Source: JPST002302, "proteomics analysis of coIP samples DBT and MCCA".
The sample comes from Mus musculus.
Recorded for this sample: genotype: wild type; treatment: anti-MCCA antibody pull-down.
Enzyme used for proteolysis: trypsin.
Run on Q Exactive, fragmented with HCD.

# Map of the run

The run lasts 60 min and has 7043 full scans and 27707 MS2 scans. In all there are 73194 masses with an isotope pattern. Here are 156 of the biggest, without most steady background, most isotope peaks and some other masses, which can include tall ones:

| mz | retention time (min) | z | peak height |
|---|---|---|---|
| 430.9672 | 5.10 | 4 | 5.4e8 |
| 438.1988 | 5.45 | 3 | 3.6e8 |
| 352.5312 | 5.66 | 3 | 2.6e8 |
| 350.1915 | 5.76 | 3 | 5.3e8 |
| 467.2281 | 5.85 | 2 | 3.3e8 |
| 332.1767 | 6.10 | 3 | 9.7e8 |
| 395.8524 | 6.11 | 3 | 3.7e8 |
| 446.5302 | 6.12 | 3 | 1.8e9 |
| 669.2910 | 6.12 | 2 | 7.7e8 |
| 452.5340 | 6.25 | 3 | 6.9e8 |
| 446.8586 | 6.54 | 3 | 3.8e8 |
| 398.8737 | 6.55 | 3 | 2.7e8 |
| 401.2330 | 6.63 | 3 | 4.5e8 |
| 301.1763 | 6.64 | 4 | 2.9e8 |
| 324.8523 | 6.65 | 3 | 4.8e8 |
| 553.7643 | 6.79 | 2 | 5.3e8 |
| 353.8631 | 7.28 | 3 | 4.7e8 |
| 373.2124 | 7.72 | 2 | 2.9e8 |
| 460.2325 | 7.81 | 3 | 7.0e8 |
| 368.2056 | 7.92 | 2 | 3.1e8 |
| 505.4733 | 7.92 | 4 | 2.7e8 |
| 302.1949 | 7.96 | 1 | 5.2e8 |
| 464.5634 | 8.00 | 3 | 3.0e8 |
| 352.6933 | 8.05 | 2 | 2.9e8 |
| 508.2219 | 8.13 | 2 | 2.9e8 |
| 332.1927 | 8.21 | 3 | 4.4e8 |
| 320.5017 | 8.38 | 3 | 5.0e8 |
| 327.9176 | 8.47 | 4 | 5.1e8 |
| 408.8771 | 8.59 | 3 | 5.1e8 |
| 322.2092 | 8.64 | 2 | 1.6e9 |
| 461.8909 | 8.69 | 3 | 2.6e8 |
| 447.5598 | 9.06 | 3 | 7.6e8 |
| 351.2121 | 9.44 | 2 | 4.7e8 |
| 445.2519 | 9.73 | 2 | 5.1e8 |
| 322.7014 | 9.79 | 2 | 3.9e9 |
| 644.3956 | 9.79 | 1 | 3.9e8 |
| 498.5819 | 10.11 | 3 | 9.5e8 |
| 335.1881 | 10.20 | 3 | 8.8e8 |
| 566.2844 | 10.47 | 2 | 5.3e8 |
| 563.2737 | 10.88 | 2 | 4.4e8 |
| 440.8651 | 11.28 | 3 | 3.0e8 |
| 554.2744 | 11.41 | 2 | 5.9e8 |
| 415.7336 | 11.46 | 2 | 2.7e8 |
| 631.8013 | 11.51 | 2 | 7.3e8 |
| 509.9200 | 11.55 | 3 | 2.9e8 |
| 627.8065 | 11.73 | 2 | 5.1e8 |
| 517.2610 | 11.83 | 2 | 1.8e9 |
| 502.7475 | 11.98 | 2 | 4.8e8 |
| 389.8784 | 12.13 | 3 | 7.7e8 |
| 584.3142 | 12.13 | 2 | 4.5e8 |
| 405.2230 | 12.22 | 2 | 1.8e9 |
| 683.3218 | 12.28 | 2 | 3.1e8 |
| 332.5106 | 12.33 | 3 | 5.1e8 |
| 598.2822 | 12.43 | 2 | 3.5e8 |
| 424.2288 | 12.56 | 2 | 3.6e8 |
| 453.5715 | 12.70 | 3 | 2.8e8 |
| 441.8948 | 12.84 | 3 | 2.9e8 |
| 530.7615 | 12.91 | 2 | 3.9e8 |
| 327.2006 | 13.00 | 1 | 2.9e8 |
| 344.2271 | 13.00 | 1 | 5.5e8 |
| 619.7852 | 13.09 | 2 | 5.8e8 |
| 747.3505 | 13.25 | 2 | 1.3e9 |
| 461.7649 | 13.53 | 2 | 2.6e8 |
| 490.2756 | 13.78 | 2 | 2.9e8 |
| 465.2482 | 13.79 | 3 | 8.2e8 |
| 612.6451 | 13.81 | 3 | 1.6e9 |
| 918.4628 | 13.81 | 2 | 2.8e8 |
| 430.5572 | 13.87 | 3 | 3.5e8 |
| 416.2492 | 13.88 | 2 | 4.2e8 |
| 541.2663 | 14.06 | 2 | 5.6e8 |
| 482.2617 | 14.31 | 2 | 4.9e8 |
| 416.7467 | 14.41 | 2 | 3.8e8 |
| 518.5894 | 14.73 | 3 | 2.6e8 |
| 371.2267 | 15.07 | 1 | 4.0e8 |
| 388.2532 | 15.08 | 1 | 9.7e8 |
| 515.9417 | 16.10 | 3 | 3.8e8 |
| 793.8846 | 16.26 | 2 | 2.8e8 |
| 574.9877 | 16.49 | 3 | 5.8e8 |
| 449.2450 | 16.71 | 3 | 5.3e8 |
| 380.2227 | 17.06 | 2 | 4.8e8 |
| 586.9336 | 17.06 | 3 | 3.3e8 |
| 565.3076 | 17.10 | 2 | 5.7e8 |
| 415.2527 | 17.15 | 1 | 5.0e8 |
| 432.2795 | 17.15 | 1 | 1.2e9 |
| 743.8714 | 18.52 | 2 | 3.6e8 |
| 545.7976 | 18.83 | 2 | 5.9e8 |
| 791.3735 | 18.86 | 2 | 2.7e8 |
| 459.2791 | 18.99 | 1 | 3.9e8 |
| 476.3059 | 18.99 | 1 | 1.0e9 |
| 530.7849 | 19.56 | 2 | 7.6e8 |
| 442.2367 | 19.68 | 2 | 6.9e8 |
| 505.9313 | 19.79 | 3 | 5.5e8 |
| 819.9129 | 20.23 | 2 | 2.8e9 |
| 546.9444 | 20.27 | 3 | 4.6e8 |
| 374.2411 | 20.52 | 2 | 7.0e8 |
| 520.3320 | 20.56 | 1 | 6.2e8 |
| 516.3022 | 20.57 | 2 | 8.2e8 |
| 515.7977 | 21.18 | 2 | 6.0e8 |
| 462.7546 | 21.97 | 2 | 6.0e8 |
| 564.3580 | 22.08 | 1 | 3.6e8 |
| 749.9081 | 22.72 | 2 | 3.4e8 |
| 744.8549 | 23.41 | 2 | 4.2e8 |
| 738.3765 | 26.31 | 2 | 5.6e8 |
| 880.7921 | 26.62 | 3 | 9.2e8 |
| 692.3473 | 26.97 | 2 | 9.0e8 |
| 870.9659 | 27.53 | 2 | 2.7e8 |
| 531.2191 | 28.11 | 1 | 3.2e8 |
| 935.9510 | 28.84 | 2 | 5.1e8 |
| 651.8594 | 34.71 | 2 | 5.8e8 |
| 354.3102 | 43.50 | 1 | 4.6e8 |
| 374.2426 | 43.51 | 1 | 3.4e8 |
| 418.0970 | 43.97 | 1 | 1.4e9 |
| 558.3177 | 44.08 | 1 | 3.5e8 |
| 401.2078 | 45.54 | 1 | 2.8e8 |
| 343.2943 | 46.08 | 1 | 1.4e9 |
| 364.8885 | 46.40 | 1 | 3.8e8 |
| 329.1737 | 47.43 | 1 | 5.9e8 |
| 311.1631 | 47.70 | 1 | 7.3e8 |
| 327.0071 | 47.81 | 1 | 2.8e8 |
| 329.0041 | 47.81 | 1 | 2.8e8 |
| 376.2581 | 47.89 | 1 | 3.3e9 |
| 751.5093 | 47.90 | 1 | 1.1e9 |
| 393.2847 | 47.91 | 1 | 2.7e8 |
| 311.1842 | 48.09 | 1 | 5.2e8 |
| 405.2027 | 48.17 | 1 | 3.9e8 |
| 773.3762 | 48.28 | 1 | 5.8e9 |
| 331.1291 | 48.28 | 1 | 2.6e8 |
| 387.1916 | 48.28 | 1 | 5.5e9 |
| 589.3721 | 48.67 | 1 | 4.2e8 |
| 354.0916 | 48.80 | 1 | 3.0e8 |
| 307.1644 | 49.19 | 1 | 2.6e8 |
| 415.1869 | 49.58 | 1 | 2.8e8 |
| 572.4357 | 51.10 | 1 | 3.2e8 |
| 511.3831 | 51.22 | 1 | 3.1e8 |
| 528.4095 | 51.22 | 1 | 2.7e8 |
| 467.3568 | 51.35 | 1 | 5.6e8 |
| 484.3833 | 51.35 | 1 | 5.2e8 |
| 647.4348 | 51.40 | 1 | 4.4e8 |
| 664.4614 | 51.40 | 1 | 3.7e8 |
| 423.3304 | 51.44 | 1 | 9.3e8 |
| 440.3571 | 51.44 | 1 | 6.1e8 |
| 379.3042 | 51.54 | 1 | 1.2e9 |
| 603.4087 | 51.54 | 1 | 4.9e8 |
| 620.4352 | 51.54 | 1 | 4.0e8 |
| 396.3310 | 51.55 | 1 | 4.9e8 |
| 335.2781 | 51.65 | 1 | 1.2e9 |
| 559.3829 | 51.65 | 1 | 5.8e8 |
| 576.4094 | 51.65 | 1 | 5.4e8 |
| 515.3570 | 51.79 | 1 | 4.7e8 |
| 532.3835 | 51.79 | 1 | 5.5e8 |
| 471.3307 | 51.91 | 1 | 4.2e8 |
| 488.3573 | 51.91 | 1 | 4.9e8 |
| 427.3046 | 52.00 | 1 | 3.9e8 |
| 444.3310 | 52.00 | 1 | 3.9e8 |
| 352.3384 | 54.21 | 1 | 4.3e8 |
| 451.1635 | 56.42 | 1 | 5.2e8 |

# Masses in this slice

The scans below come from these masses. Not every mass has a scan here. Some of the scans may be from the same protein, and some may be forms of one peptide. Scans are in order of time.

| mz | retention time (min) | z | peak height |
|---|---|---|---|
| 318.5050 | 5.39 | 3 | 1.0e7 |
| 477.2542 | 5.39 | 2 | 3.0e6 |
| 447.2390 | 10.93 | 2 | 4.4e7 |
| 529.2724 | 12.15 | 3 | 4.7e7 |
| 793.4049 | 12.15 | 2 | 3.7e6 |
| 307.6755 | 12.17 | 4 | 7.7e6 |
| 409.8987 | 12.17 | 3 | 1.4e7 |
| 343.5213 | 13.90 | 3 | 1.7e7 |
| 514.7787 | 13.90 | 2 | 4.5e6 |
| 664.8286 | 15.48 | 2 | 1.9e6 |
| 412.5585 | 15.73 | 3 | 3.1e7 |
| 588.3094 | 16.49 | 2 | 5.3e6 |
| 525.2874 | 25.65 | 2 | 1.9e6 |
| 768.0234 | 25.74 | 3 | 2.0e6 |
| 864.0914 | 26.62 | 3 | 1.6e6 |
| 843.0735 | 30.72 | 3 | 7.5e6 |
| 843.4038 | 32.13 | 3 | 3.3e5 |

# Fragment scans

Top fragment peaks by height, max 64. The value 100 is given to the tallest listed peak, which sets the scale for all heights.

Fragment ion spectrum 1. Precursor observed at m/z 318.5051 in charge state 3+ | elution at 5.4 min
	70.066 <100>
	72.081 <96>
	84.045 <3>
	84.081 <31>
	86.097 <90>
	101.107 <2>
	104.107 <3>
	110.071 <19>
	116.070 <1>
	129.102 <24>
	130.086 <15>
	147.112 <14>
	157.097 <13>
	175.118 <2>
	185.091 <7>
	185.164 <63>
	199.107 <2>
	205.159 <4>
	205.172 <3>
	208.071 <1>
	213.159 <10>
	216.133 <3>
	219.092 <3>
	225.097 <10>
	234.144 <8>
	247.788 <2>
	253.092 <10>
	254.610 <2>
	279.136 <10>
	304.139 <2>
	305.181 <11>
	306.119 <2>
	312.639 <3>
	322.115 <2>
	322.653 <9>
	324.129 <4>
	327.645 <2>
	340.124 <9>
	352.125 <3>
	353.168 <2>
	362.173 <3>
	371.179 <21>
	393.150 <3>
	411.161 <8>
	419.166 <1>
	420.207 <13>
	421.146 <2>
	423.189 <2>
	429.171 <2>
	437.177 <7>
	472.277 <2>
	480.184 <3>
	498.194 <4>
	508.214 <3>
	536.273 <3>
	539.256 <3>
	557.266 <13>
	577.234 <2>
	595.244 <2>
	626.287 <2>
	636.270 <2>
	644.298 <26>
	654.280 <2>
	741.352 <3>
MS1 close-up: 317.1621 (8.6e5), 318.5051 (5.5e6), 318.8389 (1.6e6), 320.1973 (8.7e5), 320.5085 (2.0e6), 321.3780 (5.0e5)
Sequences that fit:
- VLPSHDASK (prob. 0.99)
Peak assignments:
* 147.11 = y1+
* 234.14 = y2+
* 305.18 = y3+
* 420.21 = y4+
* 557.27 = y5+
* 279.14 = y5++
* 644.30 = y6+
* 322.65 = y6++
* 741.35 = y7+
* 371.18 = y7++
* 247.79 = y7+++
* 213.16 = b2+
* 129.10 = y1-H2O+
* 130.09 = y1-NH3+
* 216.13 = y2-H2O+
* 539.26 = y5-H2O+
* 626.29 = y6-H2O+
* 362.17 = y7-H2O++
* 185.16 = a2+
* 157.10 = PS-CO internal
* 185.09 = PS internal
* 225.10 = SH internal
* 253.09 = HD internal
* 322.12 = SHD-H2O internal
* 324.13 = HDA internal
* 340.12 = SHD internal
* 411.16 = SHDA internal
* 437.18 = PSHD internal
* 508.21 = PSHDA internal
* 595.24 = PSHDAS internal
* 70.07 = imm. P
* 72.08 = imm. V
* 84.08 = imm. K-NH3
* 86.10 = imm. L/I
* 101.11 = imm. K
* 110.07 = imm. H

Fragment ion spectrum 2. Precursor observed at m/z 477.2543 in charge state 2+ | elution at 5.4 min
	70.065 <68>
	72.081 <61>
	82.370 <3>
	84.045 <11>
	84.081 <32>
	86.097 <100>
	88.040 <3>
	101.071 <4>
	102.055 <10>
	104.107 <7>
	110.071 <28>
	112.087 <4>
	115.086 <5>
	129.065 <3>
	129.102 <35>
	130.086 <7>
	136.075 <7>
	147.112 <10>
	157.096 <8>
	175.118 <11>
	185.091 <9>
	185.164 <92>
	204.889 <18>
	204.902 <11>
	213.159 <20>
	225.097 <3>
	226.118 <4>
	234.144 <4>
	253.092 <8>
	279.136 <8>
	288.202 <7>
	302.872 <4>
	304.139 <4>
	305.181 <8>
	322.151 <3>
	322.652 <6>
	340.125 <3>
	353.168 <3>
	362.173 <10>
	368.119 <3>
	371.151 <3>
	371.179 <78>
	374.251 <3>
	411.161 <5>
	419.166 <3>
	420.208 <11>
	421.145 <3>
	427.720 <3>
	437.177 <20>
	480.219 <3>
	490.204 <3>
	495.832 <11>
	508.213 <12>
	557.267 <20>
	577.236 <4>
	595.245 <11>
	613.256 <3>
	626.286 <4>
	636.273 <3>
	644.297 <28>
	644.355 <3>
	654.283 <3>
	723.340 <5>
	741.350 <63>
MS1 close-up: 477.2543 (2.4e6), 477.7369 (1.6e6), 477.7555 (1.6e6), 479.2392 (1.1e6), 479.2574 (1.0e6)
The same neutral mass as scan 1, at another charge and at about the same time. The peaks in common include scan 1's y3+, y4+, y5+, y5++, y6+, y6++, y7+ and y7++.
Sequences that fit:
- VLPSHDASK (prob. 0.99)
Peak assignments:
* 147.11 = y1+
* 234.14 = y2+
* 305.18 = y3+
* 420.21 = y4+
* 557.27 = y5+
* 279.14 = y5++
* 644.30 = y6+
* 322.65 = y6++
* 741.35 = y7+
* 371.18 = y7++
* 427.72 = y8++
* 213.16 = b2+
* 129.10 = y1-H2O+
* 130.09 = y1-NH3+
* 626.29 = y6-H2O+
* 723.34 = y7-H2O+
* 362.17 = y7-H2O++
* 185.16 = a2+
* 157.10 = PS-CO internal
* 185.09 = PS internal
* 225.10 = SH internal
* 253.09 = HD internal
* 304.14 = PSH-H2O internal
* 322.15 = PSH internal
* 340.13 = SHD internal
* 411.16 = SHDA internal
* 437.18 = PSHD internal
* 508.21 = PSHDA internal
* 595.25 = PSHDAS internal
* 70.07 = imm. P
* 72.08 = imm. V
* 84.08 = imm. K-NH3
* 86.10 = imm. L/I
* 88.04 = imm. D
* 110.07 = imm. H

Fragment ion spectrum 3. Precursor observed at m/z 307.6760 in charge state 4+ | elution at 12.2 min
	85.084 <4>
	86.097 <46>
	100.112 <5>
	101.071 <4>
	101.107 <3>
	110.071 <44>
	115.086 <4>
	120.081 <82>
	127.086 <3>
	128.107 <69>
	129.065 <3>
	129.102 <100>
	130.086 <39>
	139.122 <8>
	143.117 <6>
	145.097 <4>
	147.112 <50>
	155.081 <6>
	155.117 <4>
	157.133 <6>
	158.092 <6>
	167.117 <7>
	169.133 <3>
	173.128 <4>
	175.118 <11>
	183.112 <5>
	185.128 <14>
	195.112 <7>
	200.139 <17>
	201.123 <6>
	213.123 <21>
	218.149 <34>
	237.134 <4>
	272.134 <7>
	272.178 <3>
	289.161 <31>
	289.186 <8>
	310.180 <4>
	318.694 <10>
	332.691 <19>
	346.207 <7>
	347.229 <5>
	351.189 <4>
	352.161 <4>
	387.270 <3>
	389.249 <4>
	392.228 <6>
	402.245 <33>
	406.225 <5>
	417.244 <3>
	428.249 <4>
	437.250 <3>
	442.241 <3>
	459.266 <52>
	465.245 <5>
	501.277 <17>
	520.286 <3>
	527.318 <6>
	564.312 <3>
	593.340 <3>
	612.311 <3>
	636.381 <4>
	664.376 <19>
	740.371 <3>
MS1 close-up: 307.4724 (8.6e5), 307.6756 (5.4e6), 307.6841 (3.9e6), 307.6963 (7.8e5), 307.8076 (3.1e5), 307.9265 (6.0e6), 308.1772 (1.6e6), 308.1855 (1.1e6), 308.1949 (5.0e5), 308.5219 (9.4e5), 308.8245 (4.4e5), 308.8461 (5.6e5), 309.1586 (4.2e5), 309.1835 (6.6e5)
Sequences that fit:
- AKLDVHFAGAAK (prob. 0.99)
Peak assignments:
* 147.11 = y1+
* 218.15 = y2+
* 289.19 = y3+
* 145.10 = y3++
* 346.21 = y4+
* 417.24 = y5+
* 564.31 = y6+
* 351.19 = y7++
* 200.14 = b2+
* 428.25 = b4+
* 527.32 = b5+
* 664.38 = b6+
* 332.69 = b6++
* 406.23 = b7++
* 129.10 = y1-H2O+
* 130.09 = y1-NH3+
* 201.12 = y2-NH3+
* 183.11 = b2-NH3+
* 636.38 = a6+
* 101.07 = AG-CO internal
* 129.07 = AG internal
* 237.13 = VH internal
* 352.16 = DVH internal
* 465.25 = LDVH internal
* 86.10 = imm. L/I
* 101.11 = imm. K
* 110.07 = imm. H
* 120.08 = imm. F

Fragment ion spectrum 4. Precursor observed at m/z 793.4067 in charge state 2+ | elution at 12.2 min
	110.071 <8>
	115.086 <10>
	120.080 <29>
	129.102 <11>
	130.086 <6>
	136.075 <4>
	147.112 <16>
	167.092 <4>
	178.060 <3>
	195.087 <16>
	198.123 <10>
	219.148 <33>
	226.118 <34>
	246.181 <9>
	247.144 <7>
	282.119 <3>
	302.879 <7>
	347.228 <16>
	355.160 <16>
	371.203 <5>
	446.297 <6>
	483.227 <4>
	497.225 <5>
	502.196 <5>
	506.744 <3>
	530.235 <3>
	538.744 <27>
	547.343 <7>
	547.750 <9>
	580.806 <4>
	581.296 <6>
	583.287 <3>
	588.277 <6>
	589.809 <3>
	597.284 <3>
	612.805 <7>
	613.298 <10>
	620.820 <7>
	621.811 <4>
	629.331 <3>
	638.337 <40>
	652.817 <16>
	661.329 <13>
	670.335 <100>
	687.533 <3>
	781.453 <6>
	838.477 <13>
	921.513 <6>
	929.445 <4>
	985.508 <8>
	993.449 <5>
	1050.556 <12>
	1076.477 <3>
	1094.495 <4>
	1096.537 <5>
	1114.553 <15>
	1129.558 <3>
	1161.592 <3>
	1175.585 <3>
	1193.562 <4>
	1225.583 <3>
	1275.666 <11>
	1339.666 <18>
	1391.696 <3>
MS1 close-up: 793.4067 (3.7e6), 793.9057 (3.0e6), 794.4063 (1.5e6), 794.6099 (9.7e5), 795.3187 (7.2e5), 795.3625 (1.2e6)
Sequences that fit:
- FVPQEM(ox)GPHTVTVK (prob. 0.99)
Peak assignments:
* 147.11 = y1+
* 246.18 = y2+
* 347.23 = y3+
* 446.30 = y4+
* 547.34 = y5+
* 781.45 = y7+
* 838.48 = y8+
* 985.51 = y9+
* 1114.55 = y10+
* 621.81 = y11++
* 1339.67 = y12+
* 670.34 = y12++
* 247.14 = b2+
* 129.10 = y1-H2O+
* 130.09 = y1-NH3+
* 921.51 = y9-CH4SO+
* 1050.56 = y10-CH4SO+
* 1096.54 = y10-H2O+
* 1225.58 = y11-NH3+
* 589.81 = y11-CH4SO++
* 612.81 = y11-H2O++
* 613.30 = y11-NH3++
* 1275.67 = y12-CH4SO+
* 638.34 = y12-CH4SO++
* 661.33 = y12-H2O++
* 583.29 = b5-H2O+
* 1175.59 = b11-CH4SO+
* 219.15 = a2+
* 198.12 = PQ-CO internal
* 226.12 = PQ internal
* 355.16 = PQE internal
* 502.20 = PQEM(ox) internal
* 110.07 = imm. H
* 120.08 = imm. F

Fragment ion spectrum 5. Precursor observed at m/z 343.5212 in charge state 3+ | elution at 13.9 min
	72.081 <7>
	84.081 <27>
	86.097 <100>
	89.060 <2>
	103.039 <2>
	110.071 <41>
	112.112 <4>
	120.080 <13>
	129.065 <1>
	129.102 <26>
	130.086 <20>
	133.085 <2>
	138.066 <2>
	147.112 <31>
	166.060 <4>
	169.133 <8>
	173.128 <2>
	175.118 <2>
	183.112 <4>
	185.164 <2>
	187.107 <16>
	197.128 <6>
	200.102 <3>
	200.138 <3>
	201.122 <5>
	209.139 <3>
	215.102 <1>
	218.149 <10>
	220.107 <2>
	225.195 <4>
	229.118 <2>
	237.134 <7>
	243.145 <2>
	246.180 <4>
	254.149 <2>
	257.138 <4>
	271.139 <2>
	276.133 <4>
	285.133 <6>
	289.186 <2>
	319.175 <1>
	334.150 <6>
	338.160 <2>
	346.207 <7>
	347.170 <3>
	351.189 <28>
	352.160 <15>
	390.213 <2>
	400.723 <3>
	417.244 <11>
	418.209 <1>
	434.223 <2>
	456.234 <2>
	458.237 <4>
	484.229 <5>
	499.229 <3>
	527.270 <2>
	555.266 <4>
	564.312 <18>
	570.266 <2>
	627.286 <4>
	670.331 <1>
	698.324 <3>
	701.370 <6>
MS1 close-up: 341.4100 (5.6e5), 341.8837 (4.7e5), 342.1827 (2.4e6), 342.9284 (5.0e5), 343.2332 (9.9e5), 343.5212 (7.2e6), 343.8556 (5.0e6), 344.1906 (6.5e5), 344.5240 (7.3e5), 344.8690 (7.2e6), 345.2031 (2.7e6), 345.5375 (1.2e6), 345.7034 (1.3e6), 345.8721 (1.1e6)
Relative to scan 3, the neutral mass is about 199.13 Da lighter. Recurring here: that scan's y1+, y2+, y3+, y4+, y5+, y6+ and y7++. Shifted by that mass: that scan's b4+ to 229.12 (b2+ here).
Sequences that fit:
- LDVHFAGAAK (prob. 0.99)
Peak assignments:
* 147.11 = y1+
* 218.15 = y2+
* 289.19 = y3+
* 346.21 = y4+
* 417.24 = y5+
* 564.31 = y6+
* 701.37 = y7+
* 351.19 = y7++
* 400.72 = y8++
* 458.24 = y9++
* 229.12 = b2+
* 129.10 = y1-H2O+
* 130.09 = y1-NH3+
* 200.14 = y2-H2O+
* 201.12 = a2+
* 129.07 = AG internal
* 187.11 = DV-CO internal
* 200.10 = AGA internal
* 209.14 = VH-CO internal
* 215.10 = DV internal
* 237.13 = VH internal
* 257.14 = HF-CO internal
* 271.14 = AGAA internal
* 276.13 = FAG internal
* 285.13 = HF internal
* 347.17 = FAGA internal
* 352.16 = DVH internal
* 499.23 = DVHF internal
* 72.08 = imm. V
* 84.08 = imm. K-NH3
* 86.10 = imm. L/I
* 110.07 = imm. H
* 120.08 = imm. F

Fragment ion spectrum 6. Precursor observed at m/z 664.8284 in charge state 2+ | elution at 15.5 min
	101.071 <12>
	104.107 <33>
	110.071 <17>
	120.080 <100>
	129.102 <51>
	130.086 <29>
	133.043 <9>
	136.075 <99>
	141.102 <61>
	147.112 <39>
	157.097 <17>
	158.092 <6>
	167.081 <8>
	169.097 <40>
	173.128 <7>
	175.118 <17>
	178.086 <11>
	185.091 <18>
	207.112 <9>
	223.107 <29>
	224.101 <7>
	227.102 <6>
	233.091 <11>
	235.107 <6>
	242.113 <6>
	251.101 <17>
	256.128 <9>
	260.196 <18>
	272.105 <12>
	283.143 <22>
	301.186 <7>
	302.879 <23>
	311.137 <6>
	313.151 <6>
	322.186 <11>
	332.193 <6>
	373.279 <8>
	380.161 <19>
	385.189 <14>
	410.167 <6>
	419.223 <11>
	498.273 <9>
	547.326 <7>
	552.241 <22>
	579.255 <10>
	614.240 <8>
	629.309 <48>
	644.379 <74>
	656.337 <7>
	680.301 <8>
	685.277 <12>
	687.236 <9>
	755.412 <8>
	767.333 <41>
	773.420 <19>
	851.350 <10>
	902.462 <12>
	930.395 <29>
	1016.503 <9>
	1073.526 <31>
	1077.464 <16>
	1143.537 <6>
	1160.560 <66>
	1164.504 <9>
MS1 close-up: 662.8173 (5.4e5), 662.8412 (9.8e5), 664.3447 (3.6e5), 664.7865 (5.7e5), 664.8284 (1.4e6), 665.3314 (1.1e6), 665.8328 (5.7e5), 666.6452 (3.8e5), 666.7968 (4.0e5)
Sequences that fit:
- APSGNEEPC(pam)LLK (prob. 0.90)
Peak assignments:
* 147.11 = y1+
* 260.20 = y2+
* 373.28 = y3+
* 547.33 = y4+
* 644.38 = y5+
* 773.42 = y6+
* 902.46 = y7+
* 1016.50 = y8+
* 1073.53 = y9+
* 1160.56 = y10+
* 629.31 = y11++
* 169.10 = b2+
* 256.13 = b3+
* 313.15 = b4+
* 685.28 = b7+
* 129.10 = y1-H2O+
* 130.09 = y1-NH3+
* 755.41 = y6-H2O+
* 1143.54 = y10-NH3+
* 410.17 = b5-NH3+
* 141.10 = a2+
* 224.10 = PSG-H2O internal
* 242.11 = PSG internal
* 385.19 = PC(pam)L internal
* 498.27 = PC(pam)LL internal
* 614.24 = PSGNEE internal

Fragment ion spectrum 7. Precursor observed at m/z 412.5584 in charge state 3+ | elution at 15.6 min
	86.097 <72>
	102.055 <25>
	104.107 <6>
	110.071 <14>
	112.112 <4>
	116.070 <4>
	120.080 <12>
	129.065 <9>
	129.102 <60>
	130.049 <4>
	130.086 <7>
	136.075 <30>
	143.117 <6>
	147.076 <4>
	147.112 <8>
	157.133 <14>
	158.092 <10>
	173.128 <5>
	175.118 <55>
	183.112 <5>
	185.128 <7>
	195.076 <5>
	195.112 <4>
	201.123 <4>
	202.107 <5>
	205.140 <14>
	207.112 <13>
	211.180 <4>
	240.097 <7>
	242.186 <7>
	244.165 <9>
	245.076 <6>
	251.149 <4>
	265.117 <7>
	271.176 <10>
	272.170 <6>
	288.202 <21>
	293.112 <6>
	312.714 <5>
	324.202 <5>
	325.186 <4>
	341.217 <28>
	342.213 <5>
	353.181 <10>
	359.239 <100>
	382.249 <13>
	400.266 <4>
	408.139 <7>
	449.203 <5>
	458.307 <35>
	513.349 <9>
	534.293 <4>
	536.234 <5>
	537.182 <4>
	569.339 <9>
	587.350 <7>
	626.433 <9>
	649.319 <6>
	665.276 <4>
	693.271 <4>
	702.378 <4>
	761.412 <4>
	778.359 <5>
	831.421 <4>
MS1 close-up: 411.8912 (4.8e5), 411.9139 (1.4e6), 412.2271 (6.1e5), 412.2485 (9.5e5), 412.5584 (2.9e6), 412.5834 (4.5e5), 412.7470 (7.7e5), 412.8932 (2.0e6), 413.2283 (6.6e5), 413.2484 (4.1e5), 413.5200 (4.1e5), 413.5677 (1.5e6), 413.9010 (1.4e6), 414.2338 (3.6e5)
Sequences that fit:
- NMLFQGSVALR (prob. 0.30)
Peak assignments:
* 175.12 = y1+
* 288.20 = y2+
* 359.24 = y3+
* 458.31 = y4+
* 778.36 = b7+
* 158.09 = y1-NH3+
* 271.18 = y2-NH3+
* 342.21 = y3-NH3+
* 157.13 = AL-CO internal
* 185.13 = AL internal
* 86.10 = imm. L/I
* 120.08 = imm. F

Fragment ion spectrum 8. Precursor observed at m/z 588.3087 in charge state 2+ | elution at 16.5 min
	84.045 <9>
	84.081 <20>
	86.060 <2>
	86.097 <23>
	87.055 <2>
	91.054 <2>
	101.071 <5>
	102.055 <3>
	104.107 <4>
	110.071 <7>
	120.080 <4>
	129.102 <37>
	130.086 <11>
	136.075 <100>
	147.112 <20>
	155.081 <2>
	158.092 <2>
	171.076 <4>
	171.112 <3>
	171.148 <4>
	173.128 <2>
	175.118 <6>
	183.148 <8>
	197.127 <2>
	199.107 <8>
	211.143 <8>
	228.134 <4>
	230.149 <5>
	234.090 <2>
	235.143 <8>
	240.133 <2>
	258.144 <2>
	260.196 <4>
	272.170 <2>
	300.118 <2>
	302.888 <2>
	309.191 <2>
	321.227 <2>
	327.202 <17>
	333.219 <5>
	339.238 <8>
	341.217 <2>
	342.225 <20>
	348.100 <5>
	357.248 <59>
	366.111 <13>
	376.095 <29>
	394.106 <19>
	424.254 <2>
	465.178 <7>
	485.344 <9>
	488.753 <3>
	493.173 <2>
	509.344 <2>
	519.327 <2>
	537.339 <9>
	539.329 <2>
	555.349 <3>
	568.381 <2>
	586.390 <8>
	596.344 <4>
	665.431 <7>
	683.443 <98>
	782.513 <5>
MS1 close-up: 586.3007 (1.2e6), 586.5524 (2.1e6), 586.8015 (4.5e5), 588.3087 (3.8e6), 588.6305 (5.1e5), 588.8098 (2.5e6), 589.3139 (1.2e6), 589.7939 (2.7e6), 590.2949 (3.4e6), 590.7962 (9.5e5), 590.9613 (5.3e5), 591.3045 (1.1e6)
Sequences that fit:
- C(pyrocam)SYVPTKPIK (prob. 0.70)
Peak assignments:
* 147.11 = y1+
* 260.20 = y2+
* 357.25 = y3+
* 485.34 = y4+
* 586.39 = y5+
* 683.44 = y6+
* 342.23 = y6++
* 782.51 = y7+
* 394.11 = b3+
* 493.17 = b4+
* 129.10 = y1-H2O+
* 130.09 = y1-NH3+
* 339.24 = y3-H2O+
* 568.38 = y5-H2O+
* 665.43 = y6-H2O+
* 333.22 = y6-H2O++
* 376.10 = b3-H2O+
* 366.11 = a3+
* 465.18 = a4+
* 171.11 = PT-CO internal
* 183.15 = PI-CO internal
* 197.13 = VP internal
* 199.11 = PT internal
* 211.14 = PI internal
* 230.15 = TK internal
* 309.19 = PTK-H2O internal
* 327.20 = PTK internal
* 424.25 = PTKP internal
* 537.34 = PTKPI internal
* 84.08 = imm. K-NH3
* 86.10 = imm. L/I
* 136.08 = imm. Y

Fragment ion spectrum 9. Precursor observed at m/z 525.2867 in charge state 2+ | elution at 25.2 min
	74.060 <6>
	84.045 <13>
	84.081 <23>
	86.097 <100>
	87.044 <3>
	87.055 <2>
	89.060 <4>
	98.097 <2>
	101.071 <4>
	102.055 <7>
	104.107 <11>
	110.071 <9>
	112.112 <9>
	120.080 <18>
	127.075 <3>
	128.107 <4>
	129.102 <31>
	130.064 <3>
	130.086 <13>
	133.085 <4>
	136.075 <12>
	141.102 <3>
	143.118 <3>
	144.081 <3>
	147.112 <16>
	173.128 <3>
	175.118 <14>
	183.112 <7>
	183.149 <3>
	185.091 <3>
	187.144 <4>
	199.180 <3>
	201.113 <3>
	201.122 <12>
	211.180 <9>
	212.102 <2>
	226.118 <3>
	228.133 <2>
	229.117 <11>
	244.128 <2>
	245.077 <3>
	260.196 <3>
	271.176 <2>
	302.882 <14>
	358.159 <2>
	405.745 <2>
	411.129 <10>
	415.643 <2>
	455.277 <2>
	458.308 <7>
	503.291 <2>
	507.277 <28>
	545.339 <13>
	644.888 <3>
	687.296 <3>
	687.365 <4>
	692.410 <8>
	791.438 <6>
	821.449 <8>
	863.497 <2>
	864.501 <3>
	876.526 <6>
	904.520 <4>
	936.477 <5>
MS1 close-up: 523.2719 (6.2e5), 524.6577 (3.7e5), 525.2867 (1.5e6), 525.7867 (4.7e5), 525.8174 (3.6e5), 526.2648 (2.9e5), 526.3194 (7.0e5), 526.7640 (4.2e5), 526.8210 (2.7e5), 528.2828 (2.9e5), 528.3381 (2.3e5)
Sequences that fit:
- LDEFSGILR (prob. 0.90)
Peak assignments:
* 175.12 = y1+
* 458.31 = y4+
* 545.34 = y5+
* 692.41 = y6+
* 821.45 = y7+
* 936.48 = y8+
* 229.12 = b2+
* 358.16 = b3+
* 271.18 = y2-NH3+
* 201.12 = a2+
* 84.05 = imm. E-H2O
* 86.10 = imm. L/I
* 102.06 = imm. E
* 120.08 = imm. F

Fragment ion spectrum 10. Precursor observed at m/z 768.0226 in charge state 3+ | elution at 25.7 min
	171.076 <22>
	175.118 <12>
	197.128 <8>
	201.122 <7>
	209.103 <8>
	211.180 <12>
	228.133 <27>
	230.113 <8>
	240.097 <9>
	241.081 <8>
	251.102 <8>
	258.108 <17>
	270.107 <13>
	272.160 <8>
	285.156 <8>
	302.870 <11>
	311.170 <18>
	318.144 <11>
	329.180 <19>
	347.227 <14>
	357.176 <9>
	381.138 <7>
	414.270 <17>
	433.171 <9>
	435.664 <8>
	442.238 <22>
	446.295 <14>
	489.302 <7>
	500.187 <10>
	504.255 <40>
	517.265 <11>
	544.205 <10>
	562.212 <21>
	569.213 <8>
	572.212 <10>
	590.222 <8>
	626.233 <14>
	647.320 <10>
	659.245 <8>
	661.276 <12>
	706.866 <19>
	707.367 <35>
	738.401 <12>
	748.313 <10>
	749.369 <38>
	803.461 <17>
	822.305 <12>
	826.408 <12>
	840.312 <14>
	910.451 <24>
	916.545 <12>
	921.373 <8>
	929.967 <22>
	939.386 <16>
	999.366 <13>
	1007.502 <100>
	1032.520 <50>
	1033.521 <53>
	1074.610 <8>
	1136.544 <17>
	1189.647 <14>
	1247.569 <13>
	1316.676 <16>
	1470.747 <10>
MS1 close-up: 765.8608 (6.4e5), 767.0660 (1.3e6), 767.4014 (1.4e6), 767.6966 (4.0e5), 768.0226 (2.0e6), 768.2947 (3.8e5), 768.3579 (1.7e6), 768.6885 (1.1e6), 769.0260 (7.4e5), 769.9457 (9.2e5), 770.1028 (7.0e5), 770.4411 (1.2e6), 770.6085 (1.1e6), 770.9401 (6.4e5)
Sequences that fit: not identified

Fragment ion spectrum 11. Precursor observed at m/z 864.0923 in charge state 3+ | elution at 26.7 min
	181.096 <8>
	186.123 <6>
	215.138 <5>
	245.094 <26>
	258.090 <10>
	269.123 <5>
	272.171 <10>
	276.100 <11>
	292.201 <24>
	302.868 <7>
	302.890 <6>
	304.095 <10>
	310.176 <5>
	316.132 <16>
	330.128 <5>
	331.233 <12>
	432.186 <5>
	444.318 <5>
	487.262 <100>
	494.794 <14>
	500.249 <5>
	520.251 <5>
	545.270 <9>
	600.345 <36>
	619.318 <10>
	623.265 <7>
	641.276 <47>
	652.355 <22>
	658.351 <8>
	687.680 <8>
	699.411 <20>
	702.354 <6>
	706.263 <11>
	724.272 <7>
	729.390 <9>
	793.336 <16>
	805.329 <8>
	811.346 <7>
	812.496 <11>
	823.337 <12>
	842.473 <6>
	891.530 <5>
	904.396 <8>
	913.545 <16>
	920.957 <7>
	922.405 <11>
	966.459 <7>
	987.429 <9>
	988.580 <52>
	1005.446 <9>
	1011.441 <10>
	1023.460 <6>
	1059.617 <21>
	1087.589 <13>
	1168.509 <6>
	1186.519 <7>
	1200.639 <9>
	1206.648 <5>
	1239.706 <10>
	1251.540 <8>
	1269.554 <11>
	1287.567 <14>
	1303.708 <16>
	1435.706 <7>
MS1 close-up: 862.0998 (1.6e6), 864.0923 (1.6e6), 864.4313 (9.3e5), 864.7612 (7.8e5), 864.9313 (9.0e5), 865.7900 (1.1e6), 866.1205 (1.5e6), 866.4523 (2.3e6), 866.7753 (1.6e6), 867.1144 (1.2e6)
Sequences that fit:
- E(me)C(cam)PEGHVVTYTPM(ox)APGNYLIAIK (prob. 0.80)
- EC(cam)PE(me)GHVVTYTPM(ox)APGNYLIAIK (prob. 0.05)
Localization is not certain.
Peak assignments, assuming the first:
* 331.23 = y3+
* 444.32 = y4+
* 891.53 = y8+
* 988.58 = y9+
* 494.79 = y9++
* 1059.62 = y10+
* 1206.65 = y11+
* 1303.71 = y12+
* 652.36 = y12++
* 304.10 = b2+
* 724.27 = b6+
* 823.34 = b7+
* 922.41 = b8+
* 1023.46 = b9+
* 1186.52 = b10+
* 1287.57 = b11+
* 1239.71 = y12-CH4SO+
* 706.26 = b6-H2O+
* 805.33 = b7-H2O+
* 904.40 = b8-H2O+
* 1005.45 = b9-H2O+
* 1168.51 = b10-H2O+
* 1269.55 = b11-H2O+
* 276.10 = a2+
* 269.12 = PGN internal
* 316.13 = PM(ox)A internal
* 432.19 = PGNY internal
* 520.25 = PEGHV internal
* 545.27 = PGNYL internal
* 619.32 = PEGHVV internal
* 658.35 = PGNYLI internal

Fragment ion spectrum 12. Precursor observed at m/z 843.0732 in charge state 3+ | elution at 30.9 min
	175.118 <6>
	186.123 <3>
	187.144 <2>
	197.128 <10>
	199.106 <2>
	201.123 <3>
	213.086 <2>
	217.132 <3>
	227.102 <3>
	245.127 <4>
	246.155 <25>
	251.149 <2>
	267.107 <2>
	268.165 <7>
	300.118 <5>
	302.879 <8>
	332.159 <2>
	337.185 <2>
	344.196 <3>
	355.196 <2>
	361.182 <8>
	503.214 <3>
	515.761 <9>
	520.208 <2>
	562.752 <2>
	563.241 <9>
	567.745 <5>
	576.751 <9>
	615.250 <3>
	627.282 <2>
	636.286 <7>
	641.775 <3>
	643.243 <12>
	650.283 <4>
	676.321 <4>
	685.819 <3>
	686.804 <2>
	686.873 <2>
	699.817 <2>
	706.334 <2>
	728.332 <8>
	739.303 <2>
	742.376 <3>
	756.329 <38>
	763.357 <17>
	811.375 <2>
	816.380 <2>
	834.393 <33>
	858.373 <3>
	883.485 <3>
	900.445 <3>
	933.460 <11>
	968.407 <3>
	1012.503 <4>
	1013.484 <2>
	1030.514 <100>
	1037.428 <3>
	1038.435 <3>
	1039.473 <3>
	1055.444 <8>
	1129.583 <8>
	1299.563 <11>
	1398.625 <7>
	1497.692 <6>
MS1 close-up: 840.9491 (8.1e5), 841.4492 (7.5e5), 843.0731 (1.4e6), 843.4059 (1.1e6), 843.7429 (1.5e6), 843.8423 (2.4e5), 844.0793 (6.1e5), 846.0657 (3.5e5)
Sequences that fit:
- FNDEHIPDSPFVVPVASLSDDAR (prob. 0.99)
Peak assignments:
* 175.12 = y1+
* 246.16 = y2+
* 361.18 = y3+
* 563.24 = y5+
* 676.32 = y6+
* 763.36 = y7+
* 834.39 = y8+
* 933.46 = y9+
* 1030.51 = y10+
* 515.76 = y10++
* 1129.58 = y11+
* 643.24 = b5+
* 756.33 = b6+
* 968.41 = b8+
* 1055.44 = b9+
* 576.75 = b10++
* 1299.56 = b11+
* 650.28 = b11++
* 1398.63 = b12+
* 699.82 = b12++
* 1497.69 = b13+
* 816.38 = y8-H2O+
* 1012.50 = y10-H2O+
* 1013.48 = y10-NH3+
* 739.30 = b6-NH3+
* 1037.43 = b9-H2O+
* 567.75 = b10-H2O++
* 641.78 = b11-NH3++
* 615.25 = a5+
* 728.33 = a6+
* 197.13 = VP internal
* 201.12 = SL internal
* 213.09 = PD internal
* 217.13 = PF-CO internal
* 245.13 = PF internal
* 251.15 = HI internal
* 267.11 = EH internal
* 268.17 = PVA internal
* 300.12 = PDS internal
* 332.16 = SPF internal
* 344.20 = PFV internal
* 355.20 = PVAS internal
* 1038.44 = b9-H2O+ isotope

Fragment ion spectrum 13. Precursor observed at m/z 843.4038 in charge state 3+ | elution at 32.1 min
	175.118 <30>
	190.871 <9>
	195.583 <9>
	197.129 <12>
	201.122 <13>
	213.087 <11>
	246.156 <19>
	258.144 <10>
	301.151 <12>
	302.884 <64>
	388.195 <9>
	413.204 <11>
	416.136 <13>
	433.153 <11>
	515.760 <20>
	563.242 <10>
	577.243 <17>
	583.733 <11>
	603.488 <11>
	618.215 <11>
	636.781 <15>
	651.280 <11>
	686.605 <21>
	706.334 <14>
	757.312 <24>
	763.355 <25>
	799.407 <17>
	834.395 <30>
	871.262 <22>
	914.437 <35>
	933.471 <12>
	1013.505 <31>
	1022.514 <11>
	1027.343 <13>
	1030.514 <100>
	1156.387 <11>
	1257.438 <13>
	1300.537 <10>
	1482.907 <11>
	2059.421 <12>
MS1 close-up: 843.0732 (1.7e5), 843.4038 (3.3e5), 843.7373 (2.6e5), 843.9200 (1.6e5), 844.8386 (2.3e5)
Relative to scan 12, the neutral mass is about 0.99 Da heavier. Shared peaks include scan 12's y1+, y2+, y5+, y7+, y8+, y9+, y10+ and y10++. Shifted by that mass, divided by the ion's charge: that scan's b6+ to 757.31, b10++ to 577.24, b11+ to 1300.54.
Sequences that fit:
- FN(deam)DEHIPDSPFVVPVASLSDDAR (prob. 0.85)
Peak assignments:
* 175.12 = y1+
* 246.16 = y2+
* 563.24 = y5+
* 763.36 = y7+
* 834.40 = y8+
* 933.47 = y9+
* 1030.51 = y10+
* 515.76 = y10++
* 757.31 = b6+
* 577.24 = b10++
* 1300.54 = b11+
* 197.13 = VP internal
* 201.12 = SL internal
* 213.09 = PD internal
* 258.14 = VAS internal
* 413.20 = IPDS internal

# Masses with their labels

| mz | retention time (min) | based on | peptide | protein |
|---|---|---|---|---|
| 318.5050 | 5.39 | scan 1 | VLPSHDASK | Flnc |
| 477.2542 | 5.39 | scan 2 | VLPSHDASK | Flnc |
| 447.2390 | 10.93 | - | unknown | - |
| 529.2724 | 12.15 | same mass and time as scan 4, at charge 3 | FVPQEM(ox)GPHTVTVK | Flnc |
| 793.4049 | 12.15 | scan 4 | FVPQEM(ox)GPHTVTVK | Flnc |
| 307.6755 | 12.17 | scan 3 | AKLDVHFAGAAK | Flnc |
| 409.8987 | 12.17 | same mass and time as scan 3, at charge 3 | AKLDVHFAGAAK | Flnc |
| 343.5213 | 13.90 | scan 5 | LDVHFAGAAK | Flnc |
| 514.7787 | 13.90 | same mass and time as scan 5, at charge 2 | LDVHFAGAAK | Flnc |
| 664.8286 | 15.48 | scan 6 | APSGNEEPC(pam)LLK | Flnc |
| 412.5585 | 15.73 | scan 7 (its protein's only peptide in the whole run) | NMLFQGSVALR (only a guess) | ARHGAP20 PH domain-containing protein (Q9D4E1), if the peptide is right (rests on one peptide) |
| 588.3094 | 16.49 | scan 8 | C(pyrocam)SYVPTKPIK (uncertain) | Flnc, if the peptide is right |
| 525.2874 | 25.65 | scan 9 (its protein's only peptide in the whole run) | LDEFSGILR | Sacs (rests on one peptide) |
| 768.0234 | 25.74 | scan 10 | unknown | - |
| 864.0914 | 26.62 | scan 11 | E(me)C(cam)PEGHVVTYTPM(ox)APGNYLIAIK (site uncertain) | Flnc |
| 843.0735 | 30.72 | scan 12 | FNDEHIPDSPFVVPVASLSDDAR | Flnc |
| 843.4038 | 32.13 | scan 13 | FN(deam)DEHIPDSPFVVPVASLSDDAR | Flnc |

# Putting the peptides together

- Scans 1, 2, 3, 4, 5, 6, 11, 12 and 13: 7 peptides of Filamin-C (Flnc, Q8VHX6). These scans cover residues 901-912, 1534-1542, 1984-1995, 2279-2292, 2388-2410 and 2555-2577 of its 2726 residues. Scan 8 may belong here too.